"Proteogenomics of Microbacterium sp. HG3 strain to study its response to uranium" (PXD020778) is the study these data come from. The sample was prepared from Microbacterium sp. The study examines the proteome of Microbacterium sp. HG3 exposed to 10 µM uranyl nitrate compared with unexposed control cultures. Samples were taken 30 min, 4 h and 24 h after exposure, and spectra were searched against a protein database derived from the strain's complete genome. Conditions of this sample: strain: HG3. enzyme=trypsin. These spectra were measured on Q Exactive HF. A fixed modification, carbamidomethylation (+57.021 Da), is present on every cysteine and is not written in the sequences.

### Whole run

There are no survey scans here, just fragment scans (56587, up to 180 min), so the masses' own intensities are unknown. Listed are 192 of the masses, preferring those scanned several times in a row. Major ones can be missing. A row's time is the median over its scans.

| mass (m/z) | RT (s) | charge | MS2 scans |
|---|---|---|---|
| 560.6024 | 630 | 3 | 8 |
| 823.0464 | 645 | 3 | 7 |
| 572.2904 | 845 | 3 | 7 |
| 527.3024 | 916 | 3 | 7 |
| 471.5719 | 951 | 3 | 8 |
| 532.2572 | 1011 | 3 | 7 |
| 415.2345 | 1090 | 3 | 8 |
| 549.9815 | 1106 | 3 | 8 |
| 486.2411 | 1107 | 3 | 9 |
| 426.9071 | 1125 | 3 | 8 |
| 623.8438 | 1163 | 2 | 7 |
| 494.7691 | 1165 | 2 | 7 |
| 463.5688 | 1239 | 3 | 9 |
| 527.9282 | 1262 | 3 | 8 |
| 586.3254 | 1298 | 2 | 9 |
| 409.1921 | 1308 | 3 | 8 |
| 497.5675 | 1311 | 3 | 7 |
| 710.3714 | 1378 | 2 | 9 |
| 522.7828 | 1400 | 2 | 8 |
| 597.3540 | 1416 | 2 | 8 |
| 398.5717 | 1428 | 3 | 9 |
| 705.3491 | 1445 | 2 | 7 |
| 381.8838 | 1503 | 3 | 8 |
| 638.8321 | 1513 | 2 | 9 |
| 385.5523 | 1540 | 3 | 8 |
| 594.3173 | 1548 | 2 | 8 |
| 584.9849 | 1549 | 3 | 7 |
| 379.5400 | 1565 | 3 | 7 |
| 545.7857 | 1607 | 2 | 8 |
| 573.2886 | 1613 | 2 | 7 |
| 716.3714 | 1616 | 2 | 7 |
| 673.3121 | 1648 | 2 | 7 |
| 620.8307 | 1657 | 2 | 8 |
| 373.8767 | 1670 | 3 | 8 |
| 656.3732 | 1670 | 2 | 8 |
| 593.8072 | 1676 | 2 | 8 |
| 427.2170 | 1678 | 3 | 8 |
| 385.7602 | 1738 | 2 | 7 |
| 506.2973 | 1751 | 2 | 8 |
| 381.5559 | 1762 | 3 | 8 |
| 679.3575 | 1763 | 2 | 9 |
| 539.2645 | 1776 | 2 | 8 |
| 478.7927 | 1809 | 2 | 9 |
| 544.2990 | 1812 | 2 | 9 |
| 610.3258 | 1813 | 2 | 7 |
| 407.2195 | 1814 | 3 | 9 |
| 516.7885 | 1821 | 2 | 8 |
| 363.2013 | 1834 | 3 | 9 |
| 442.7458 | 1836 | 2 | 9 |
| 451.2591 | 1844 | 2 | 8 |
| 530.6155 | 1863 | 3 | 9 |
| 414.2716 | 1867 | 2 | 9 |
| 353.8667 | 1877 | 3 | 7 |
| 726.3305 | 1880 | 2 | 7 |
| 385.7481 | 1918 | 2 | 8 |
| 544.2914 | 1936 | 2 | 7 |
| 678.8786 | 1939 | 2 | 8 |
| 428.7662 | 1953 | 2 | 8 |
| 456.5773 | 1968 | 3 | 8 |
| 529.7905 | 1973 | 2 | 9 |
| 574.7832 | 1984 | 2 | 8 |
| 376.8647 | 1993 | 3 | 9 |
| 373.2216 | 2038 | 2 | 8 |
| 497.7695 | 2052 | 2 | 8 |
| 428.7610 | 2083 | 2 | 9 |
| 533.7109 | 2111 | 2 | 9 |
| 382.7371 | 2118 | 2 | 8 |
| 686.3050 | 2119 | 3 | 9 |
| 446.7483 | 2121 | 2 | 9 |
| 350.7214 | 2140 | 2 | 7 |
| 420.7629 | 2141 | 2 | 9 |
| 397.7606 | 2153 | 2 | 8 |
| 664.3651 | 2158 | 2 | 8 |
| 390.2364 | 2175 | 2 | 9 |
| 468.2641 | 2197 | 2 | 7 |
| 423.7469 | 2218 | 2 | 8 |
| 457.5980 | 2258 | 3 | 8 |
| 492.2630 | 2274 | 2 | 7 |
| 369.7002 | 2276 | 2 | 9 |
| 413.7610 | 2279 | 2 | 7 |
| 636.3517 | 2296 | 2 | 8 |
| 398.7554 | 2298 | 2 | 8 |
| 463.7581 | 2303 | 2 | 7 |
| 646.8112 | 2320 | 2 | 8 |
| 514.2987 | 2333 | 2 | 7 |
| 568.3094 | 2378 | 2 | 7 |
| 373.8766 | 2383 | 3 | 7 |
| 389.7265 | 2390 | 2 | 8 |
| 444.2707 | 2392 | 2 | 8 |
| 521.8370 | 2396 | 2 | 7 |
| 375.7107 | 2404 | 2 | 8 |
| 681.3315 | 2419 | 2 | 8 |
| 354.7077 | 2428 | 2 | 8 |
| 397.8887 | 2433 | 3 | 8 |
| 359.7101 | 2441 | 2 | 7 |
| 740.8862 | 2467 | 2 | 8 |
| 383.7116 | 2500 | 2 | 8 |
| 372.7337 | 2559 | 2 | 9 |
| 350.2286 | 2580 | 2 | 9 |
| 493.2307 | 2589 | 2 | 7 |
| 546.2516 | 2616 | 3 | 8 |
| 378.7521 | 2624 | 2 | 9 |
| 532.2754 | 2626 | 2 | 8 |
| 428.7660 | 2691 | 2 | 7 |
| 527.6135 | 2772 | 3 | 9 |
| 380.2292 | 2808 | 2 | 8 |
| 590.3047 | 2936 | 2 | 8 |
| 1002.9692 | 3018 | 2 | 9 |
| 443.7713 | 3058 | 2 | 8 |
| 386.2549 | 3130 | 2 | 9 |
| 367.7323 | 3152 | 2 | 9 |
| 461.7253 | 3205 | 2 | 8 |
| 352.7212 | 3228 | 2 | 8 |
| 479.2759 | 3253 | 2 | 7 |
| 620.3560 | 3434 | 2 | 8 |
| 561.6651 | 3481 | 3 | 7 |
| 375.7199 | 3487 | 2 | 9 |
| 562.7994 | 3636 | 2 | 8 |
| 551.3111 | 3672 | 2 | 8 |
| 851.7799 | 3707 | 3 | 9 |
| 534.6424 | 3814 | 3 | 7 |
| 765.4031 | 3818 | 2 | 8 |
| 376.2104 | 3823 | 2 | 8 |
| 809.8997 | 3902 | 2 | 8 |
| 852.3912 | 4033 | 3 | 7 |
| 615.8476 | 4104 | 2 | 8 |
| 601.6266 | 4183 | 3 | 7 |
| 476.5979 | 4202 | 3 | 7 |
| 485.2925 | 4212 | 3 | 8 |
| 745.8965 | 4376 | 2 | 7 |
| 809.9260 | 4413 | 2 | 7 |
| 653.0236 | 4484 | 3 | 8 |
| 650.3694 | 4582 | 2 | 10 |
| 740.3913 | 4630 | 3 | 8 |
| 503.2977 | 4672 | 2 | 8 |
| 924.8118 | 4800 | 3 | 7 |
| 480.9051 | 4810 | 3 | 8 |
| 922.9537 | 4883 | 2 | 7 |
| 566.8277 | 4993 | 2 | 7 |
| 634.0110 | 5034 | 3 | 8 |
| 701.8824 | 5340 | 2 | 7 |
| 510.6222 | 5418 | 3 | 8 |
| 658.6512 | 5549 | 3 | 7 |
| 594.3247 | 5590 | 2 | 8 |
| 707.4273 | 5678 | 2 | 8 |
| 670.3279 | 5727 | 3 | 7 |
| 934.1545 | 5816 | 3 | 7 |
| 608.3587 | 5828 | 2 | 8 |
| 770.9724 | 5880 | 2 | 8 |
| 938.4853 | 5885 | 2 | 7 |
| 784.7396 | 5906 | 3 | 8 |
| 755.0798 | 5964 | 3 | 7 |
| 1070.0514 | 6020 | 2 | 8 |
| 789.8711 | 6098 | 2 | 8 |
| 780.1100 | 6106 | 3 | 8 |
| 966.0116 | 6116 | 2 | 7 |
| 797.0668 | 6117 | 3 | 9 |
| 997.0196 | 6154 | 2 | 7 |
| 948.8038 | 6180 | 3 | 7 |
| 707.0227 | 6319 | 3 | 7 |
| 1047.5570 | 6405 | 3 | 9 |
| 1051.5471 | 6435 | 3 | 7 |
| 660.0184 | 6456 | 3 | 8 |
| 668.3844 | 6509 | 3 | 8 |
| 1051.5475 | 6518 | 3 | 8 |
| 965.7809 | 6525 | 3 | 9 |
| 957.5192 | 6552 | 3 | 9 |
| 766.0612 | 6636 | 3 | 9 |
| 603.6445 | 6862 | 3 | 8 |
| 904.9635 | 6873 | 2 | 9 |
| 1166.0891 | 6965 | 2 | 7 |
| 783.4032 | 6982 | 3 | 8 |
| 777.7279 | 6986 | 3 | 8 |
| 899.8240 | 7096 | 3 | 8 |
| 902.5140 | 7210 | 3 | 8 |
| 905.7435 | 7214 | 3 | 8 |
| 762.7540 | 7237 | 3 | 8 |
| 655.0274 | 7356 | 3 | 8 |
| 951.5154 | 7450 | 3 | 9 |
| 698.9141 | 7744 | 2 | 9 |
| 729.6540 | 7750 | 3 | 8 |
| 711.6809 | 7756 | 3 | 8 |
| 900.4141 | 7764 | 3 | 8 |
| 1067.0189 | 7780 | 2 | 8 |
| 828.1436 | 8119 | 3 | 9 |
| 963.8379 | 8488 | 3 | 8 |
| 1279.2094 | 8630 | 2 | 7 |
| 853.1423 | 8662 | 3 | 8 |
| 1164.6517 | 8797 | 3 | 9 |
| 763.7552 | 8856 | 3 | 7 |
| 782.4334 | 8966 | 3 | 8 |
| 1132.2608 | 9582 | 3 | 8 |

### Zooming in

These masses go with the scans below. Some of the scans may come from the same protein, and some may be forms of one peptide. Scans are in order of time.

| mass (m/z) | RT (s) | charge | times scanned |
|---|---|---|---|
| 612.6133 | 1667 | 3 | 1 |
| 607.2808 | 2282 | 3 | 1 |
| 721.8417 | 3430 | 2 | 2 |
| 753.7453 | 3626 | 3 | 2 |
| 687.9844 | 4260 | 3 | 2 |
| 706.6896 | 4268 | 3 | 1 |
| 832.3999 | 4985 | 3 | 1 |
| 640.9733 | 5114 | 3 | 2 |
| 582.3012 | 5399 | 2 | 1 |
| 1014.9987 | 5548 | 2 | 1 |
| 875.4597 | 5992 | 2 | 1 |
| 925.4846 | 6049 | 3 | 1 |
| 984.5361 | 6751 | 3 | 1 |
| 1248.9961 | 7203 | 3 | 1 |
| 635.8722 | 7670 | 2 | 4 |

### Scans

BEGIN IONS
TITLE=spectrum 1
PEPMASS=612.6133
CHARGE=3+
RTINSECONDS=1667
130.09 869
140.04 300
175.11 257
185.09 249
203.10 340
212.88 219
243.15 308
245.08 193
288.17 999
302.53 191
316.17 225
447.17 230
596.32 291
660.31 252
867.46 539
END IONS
First choice: TTEDIFTGSSHPM[Oxidation]PSGR
Match confidence: 60%
Other candidates: none in contention
Peak identities: 660.31 y6, 203.10 b2, 447.17 b4, 596.32 y6-CH4SO, 185.09 b2-H2O, 175.11 a2

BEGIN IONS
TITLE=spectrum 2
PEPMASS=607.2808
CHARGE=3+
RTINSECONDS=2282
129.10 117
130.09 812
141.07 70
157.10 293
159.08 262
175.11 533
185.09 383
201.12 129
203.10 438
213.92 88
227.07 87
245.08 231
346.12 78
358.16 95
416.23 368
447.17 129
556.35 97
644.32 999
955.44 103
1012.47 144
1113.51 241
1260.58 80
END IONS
First choice: TTEDIFTGSSHPMPSGR
Match confidence: 99%
Other candidates: none in contention
Peak identities: 416.23 y4, 644.32 y6, 955.44 y9, 1012.47 y10, 1113.51 y11, 1260.58 y12, 203.10 b2, 447.17 b4, 185.09 b2-H2O, 175.11 a2, 141.07 TG-H2O internal, 159.08 TG internal, 227.07 ED-H2O internal, 245.08 ED internal, 346.12 TED internal, 358.16 EDI internal

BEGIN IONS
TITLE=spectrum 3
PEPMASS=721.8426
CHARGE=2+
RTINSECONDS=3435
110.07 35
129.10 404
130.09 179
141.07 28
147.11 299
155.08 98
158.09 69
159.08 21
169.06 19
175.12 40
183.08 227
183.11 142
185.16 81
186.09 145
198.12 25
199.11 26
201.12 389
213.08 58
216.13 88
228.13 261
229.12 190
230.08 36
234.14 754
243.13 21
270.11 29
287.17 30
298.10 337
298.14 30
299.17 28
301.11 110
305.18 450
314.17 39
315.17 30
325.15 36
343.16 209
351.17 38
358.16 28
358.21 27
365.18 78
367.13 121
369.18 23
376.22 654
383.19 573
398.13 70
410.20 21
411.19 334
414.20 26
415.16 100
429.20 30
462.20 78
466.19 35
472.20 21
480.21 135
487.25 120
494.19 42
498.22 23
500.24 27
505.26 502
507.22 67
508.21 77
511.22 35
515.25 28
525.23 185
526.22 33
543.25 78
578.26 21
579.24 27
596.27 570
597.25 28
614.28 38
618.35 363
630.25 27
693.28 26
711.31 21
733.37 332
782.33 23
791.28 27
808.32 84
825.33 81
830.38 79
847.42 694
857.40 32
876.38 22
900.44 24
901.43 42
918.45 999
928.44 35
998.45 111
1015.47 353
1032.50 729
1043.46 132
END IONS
First choice: [Gln->pyro-Glu]-QADLNANDIEAASK
Match confidence: 99%
Other candidates: none in contention
Peak identities: 147.11 y1, 234.14 y2, 305.18 y3, 376.22 y4, 505.26 y5, 618.35 y6, 733.37 y7, 847.42 y8, 918.45 y9, 1032.50 y10, 183.08 b2, 298.10 b3, 411.19 b4, 525.23 b5, 596.27 b6, 825.33 b8, 129.10 y1-H2O, 130.09 y1-NH3, 216.13 y2-H2O, 287.17 y3-H2O, 358.21 y4-H2O, 487.25 y5-H2O, 830.38 y8-NH3, 900.44 y9-H2O, 901.43 y9-NH3, 1015.47 y10-NH3, 507.22 b5-H2O, 508.21 b5-NH3, 578.26 b6-H2O, 579.24 b6-NH3, 693.28 b7-NH3, 808.32 b8-NH3, 155.08 a2, 270.11 a3, 383.19 a4, 141.07 AS-H2O internal, 158.09 NA-CO internal, 159.08 AS internal, 186.09 NA internal, 201.12 DL-CO internal, 228.13 LN internal, 229.12 DL internal, 230.08 ND internal, 243.13 IE internal, 299.17 LNA internal, 301.11 AND internal, 314.17 IEA internal, 343.16 DLN internal, 358.16 DIE internal, 414.20 ADLN internal, 415.16 NAND internal, 429.20 DIEA internal, 472.20 NDIE internal

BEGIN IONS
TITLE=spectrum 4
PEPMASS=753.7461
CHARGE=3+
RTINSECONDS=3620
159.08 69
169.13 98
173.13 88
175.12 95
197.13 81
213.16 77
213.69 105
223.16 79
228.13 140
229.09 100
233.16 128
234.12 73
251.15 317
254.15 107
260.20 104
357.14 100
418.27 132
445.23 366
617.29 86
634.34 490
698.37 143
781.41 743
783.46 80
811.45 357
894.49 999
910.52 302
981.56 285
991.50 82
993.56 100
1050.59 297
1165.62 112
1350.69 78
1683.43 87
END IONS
First choice: LHGHPVGIVANNGVLFSESALK
Match confidence: 99%
Other candidates: none in contention
From: Acetyl-CoA carboxylase subunit beta (MLI01_08570, A0A4Y4B5J5, Microbacterium maritypicum)
Peak identities: 260.20 y2, 418.27 y4, 634.34 y6, 781.41 y7, 894.49 y8, 993.56 y9, 1050.59 y10, 251.15 b2, 445.23 b4, 698.37 b7, 811.45 b8, 910.52 b9, 981.56 b10, 223.16 a2, 783.46 a8, 159.08 SA internal, 169.13 PV-CO internal, 197.13 PV internal, 213.16 IV internal, 229.09 NN internal, 254.15 PVG internal

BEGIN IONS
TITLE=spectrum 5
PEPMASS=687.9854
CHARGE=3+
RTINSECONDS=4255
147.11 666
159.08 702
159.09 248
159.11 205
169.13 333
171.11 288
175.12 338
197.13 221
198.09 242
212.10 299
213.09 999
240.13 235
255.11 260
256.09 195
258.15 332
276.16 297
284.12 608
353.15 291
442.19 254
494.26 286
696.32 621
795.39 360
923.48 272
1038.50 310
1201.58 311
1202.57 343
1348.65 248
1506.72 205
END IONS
First choice: GTNPDASAFYDKVSDAFEK
Match confidence: 99%
Other candidates: none in contention
Peak identities: 147.11 y1, 276.16 y2, 494.26 y4, 696.32 y6, 795.39 y7, 923.48 y8, 1038.50 y9, 1201.58 y10, 1348.65 y11, 1506.72 y13, 159.08 b2, 258.15 y2-H2O, 255.11 b3-H2O, 256.09 b3-NH3, 353.15 b4-NH3, 212.10 NP internal, 213.09 PD internal, 284.12 PDA internal, 442.19 PDASA internal, 1202.57 y10+i

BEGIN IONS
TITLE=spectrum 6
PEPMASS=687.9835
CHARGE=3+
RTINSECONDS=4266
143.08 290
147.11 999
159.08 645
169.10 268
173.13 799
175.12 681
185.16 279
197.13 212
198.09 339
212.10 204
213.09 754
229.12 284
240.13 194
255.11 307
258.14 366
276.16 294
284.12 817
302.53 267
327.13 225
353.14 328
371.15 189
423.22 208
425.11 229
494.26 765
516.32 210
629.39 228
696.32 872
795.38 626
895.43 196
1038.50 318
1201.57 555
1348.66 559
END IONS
The same precursor as scan 5 and at about the same time. The peaks in common include scan 5's y1, y2, y4, y6, y7, y9, y10 and y11.
First choice: GTNPDASAFYDKVSDAFEK
Match confidence: 99%
Other candidates: none in contention
Peak identities: 147.11 y1, 276.16 y2, 423.22 y3, 494.26 y4, 696.32 y6, 795.38 y7, 1038.50 y9, 1201.57 y10, 1348.66 y11, 895.43 y16²⁺, 159.08 b2, 258.14 y2-H2O, 255.11 b3-H2O, 353.14 b4-NH3, 212.10 NP internal, 213.09 PD internal, 284.12 PDA internal, 327.13 NPD internal

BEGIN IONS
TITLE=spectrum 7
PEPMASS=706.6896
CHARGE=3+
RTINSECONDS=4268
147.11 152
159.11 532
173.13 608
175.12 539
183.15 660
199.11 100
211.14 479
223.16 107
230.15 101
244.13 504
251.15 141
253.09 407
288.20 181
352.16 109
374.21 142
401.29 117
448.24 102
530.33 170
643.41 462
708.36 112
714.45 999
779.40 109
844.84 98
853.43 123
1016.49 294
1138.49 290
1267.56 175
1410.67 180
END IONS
First choice: SGVVDHLAEDDEHALEILR
Match confidence: 99%
Other candidates: none in contention
From: Acetyl-CoA carboxylase subunit beta (MLI01_08570, A0A4Y4B5J5, Microbacterium maritypicum)
Peak identities: 175.12 y1, 288.20 y2, 401.29 y3, 530.33 y4, 643.41 y5, 714.45 y6, 1410.67 y12, 244.13 b3, 708.36 b7, 779.40 b8, 1138.49 b11, 1267.56 b12, 223.16 HL-CO internal, 251.15 HL internal, 253.09 DH internal, 352.16 VDH internal

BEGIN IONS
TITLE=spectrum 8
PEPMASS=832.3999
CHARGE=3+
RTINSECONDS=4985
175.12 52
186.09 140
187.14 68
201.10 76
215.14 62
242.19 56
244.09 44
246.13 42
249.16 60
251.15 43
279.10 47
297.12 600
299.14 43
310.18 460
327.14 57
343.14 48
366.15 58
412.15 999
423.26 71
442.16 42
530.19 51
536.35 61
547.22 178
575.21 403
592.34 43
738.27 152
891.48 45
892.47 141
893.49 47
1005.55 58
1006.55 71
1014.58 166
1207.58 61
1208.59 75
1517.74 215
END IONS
First choice: [Gln->pyro-Glu]-QGQDYYLKPMNCPMHILIYK
Match confidence: 90%
Other candidates: none in contention
Peak identities: 310.18 y2, 423.26 y3, 536.35 y4, 1014.58 y8, 297.12 b3, 412.15 b4, 575.21 b5, 738.27 b6, 547.22 a5, 186.09 GQ internal, 242.19 LK internal, 244.09 QD internal, 251.15 HI internal, 299.14 YY-CO internal, 327.14 YY internal, 343.14 PMN internal, 442.16 DYY internal

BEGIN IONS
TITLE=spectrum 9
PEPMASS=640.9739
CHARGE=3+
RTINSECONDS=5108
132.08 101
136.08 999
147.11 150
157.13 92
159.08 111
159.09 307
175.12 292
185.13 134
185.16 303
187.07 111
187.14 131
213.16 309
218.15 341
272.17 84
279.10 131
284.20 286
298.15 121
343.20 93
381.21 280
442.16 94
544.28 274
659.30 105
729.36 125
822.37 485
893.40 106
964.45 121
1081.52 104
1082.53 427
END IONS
First choice: WKVDEALDAAYDYYAK
Match confidence: 99%
Other candidates: none in contention
Peak identities: 147.11 y1, 218.15 y2, 381.21 y3, 544.28 y4, 659.30 y5, 822.37 y6, 893.40 y7, 964.45 y8, 729.36 b6, 298.15 b2-NH3, 157.13 AL-CO internal, 159.08 DA-CO internal, 185.13 AL internal, 187.07 DA internal, 279.10 YD internal, 343.20 KVD internal, 442.16 YDY internal, 136.08 imm(Y), 159.09 imm(W)

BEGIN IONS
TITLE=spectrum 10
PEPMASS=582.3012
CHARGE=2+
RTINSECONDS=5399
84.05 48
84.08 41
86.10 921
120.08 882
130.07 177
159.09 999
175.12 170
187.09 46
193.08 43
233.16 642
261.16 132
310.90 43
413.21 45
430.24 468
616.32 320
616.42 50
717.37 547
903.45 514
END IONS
First choice: FLWTWPASR
Match confidence: 99%
Other candidates: none in contention
From: Acetyl-CoA carboxylase subunit beta (MLI01_08570, A0A4Y4B5J5, Microbacterium maritypicum)
Peak identities: 175.12 y1, 430.24 y4, 616.32 y5, 717.37 y6, 903.45 y7, 261.16 b2, 413.21 y4-NH3, 233.16 a2, 86.10 imm(L/I), 120.08 imm(F), 159.09 imm(W)

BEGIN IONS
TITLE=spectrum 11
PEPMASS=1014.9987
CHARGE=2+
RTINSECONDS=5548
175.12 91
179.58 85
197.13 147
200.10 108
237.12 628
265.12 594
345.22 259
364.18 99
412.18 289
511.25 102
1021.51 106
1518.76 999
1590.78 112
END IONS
First choice: PDAQVPSDVVSALPEWYR
Match confidence: 60%
Other candidates: none in contention
Peak identities: 175.12 y1, 1021.51 y8, 1518.76 y13, 412.18 b4, 511.25 b5, 197.13 VP internal, 200.10 AQ internal

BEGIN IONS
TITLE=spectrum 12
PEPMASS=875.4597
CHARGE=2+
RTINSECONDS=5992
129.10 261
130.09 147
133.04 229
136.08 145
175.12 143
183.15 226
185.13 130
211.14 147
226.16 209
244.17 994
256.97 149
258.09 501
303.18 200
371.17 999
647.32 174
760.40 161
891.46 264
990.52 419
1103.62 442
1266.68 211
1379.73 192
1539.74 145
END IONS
First choice: LPCLYLVDSGGAFLPK
Match confidence: 90%
Other candidates: none in contention
From: Acetyl-CoA carboxylase subunit beta (MLI01_08570, A0A4Y4B5J5, Microbacterium maritypicum)
Peak identities: 244.17 y2, 891.46 y9, 990.52 y10, 1103.62 y11, 1266.68 y12, 1379.73 y13, 211.14 b2, 371.17 b3, 647.32 b5, 760.40 b6, 129.10 y1-H2O, 130.09 y1-NH3, 226.16 y2-H2O, 183.15 a2, 258.09 PC internal, 133.04 imm(C(cam)), 136.08 imm(Y)

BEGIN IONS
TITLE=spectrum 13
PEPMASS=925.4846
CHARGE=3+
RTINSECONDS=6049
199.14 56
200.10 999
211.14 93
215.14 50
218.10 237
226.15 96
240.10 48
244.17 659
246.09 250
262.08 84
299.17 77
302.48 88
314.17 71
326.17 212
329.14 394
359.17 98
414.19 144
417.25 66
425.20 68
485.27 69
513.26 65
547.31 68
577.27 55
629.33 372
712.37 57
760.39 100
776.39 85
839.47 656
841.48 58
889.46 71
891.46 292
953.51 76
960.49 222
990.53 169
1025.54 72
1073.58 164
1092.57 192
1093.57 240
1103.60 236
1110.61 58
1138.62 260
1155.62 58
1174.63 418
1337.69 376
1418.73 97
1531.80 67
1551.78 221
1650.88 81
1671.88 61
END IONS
Relative to scan 12, this peptide measures about 1024.53 Da heavier. The peaks in common include that scan's y2, y9, y10 and y11. Moved by the same mass: scan 12's b5 to 1671.88 (b14 here).
First choice: AQEIALENRLPCLYLVDSGGAFLPK
Match confidence: 90%
Other candidates: none in contention
From: Acetyl-CoA carboxylase subunit beta (MLI01_08570, A0A4Y4B5J5, Microbacterium maritypicum)
Peak identities: 244.17 y2, 891.46 y9, 990.53 y10, 1103.60 y11, 953.51 y17²⁺, 200.10 b2, 329.14 b3, 513.26 b5, 1025.54 b9, 1138.62 b10, 1671.88 b14, 226.15 y2-H2O, 425.20 b4-NH3, 485.27 a5, 314.17 EIA internal
Looks chimeric with: SDLEGLGVHALPIDLSTTNPLPDLER [z=3] - 417.25 y3, 629.33 y5, 839.47 y7, 1092.57 b11

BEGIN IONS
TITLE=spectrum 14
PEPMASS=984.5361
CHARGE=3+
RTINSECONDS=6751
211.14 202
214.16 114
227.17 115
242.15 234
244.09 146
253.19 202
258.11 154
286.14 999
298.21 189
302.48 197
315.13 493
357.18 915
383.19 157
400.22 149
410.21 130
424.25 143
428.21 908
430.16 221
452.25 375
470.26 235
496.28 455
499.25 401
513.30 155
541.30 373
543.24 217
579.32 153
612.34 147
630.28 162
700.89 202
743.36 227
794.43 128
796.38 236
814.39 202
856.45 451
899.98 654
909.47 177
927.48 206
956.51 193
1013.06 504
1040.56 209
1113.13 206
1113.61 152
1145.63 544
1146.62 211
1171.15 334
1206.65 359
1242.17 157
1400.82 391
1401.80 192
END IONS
First choice: IALGDAADSLLLPDADVRPQVLELSGFR
Match confidence: 90%
Other candidates: none in contention
Peak identities: 579.32 y5, 1145.63 y10, 1400.82 y12, 700.89 y12²⁺, 899.98 y16²⁺, 956.51 y17²⁺, 1013.06 y18²⁺, 1113.13 y20²⁺, 298.21 b3, 470.26 b5, 541.30 b6, 612.34 b7, 814.39 b9, 927.48 b10, 1040.56 b11, 452.25 b5-H2O, 796.38 b9-H2O, 909.47 b10-H2O, 1113.61 b22-H2O²⁺, 513.30 a6, 242.15 ALG internal, 244.09 GDA internal, 258.11 DAA internal, 286.14 LGD internal, 315.13 GDAA internal, 357.18 ALGD internal

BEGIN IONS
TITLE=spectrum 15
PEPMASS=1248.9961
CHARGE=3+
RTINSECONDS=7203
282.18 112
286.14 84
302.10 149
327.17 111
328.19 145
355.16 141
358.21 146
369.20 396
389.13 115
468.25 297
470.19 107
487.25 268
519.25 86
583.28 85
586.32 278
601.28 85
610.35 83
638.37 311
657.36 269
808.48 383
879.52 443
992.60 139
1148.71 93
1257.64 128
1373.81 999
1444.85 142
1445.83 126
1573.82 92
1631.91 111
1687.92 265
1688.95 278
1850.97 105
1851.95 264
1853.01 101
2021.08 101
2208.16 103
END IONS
First choice: VLDEGSPFLEVAPLAADGLYGGEAPGAGVIAGIGLVHGR
Match confidence: 90%
Other candidates: none in contention
From: Acetyl-CoA carboxylase subunit beta (MLI01_08570, A0A4Y4B5J5, Microbacterium maritypicum)
Peak identities: 369.20 y3, 638.37 y6, 808.48 y8, 879.52 y9, 992.60 y10, 1148.71 y12, 1373.81 y15, 1444.85 y16, 1687.92 y19, 1850.97 y20, 2021.08 y22, 328.19 b3, 601.28 b6, 1257.64 b12, 583.28 b6-H2O, 282.18 APL internal, 286.14 DGL internal, 302.10 DEG internal, 355.16 GEAP internal, 358.21 PFL internal, 389.13 DEGS internal, 487.25 PFLE internal, 586.32 PFLEV internal, 657.36 PFLEVA internal

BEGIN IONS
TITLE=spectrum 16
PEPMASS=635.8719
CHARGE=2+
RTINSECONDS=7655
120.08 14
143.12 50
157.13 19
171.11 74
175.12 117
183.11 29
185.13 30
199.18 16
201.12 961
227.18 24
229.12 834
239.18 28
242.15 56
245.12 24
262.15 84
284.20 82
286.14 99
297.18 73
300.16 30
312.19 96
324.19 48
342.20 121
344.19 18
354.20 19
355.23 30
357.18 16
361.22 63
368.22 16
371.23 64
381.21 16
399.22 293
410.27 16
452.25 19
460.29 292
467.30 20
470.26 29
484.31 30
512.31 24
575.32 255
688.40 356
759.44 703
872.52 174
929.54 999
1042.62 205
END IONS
First choice: DLLGLALDVVSR
Match confidence: 99%
Other candidates: none in contention
From: Acetyl-CoA carboxylase subunit beta (MLI01_08570, A0A4Y4B5J5, Microbacterium maritypicum)
Peak identities: 175.12 y1, 262.15 y2, 361.22 y3, 460.29 y4, 575.32 y5, 688.40 y6, 759.44 y7, 872.52 y8, 929.54 y9, 1042.62 y10, 229.12 b2, 342.20 b3, 399.22 b4, 512.31 b5, 245.12 y2-NH3, 344.19 y3-NH3, 324.19 b3-H2O, 381.21 b4-H2O, 201.12 a2, 371.23 a4, 484.31 a5, 143.12 LG-CO internal, 157.13 LA-CO internal, 171.11 LG internal, 185.13 LA internal, 199.18 LL-CO internal, 227.18 LL internal, 242.15 GLA internal, 284.20 LLG internal, 300.16 ALD internal, 355.23 LGLA internal

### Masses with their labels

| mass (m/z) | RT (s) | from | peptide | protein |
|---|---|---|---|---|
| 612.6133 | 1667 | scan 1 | TTEDIFTGSSHPM[Oxidation]PSGR (uncertain) | - |
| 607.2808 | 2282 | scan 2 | TTEDIFTGSSHPMPSGR | - |
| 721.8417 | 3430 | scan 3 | [Gln->pyro-Glu]-QADLNANDIEAASK | - |
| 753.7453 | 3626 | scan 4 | LHGHPVGIVANNGVLFSESALK | Acetyl-CoA carboxylase subunit beta (A0A4Y4B5J5) |
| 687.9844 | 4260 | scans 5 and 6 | GTNPDASAFYDKVSDAFEK | - |
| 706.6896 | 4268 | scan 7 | SGVVDHLAEDDEHALEILR | Acetyl-CoA carboxylase subunit beta (A0A4Y4B5J5) |
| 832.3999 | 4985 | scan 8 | [Gln->pyro-Glu]-QGQDYYLKPMNCPMHILIYK | - |
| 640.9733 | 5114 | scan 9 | WKVDEALDAAYDYYAK | - |
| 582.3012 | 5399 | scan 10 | FLWTWPASR | Acetyl-CoA carboxylase subunit beta (A0A4Y4B5J5) |
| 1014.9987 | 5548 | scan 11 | PDAQVPSDVVSALPEWYR (uncertain) | - |
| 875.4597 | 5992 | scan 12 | LPCLYLVDSGGAFLPK | Acetyl-CoA carboxylase subunit beta (A0A4Y4B5J5) |
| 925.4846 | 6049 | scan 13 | AQEIALENRLPCLYLVDSGGAFLPK | Acetyl-CoA carboxylase subunit beta (A0A4Y4B5J5) |
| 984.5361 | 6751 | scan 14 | IALGDAADSLLLPDADVRPQVLELSGFR | - |
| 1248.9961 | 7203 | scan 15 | VLDEGSPFLEVAPLAADGLYGGEAPGAGVIAGIGLVHGR | Acetyl-CoA carboxylase subunit beta (A0A4Y4B5J5) |
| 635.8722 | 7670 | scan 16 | DLLGLALDVVSR | Acetyl-CoA carboxylase subunit beta (A0A4Y4B5J5) |

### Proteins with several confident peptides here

- Scans 4, 7, 10, 12, 13, 15 and 16: 7 peptides of Acetyl-CoA carboxylase subunit beta (MLI01_08570, A0A4Y4B5J5, Microbacterium maritypicum). These scans cover residues 46-84, 111-135, 225-243, 316-337, 415-423 and 493-504 of its 517 residues.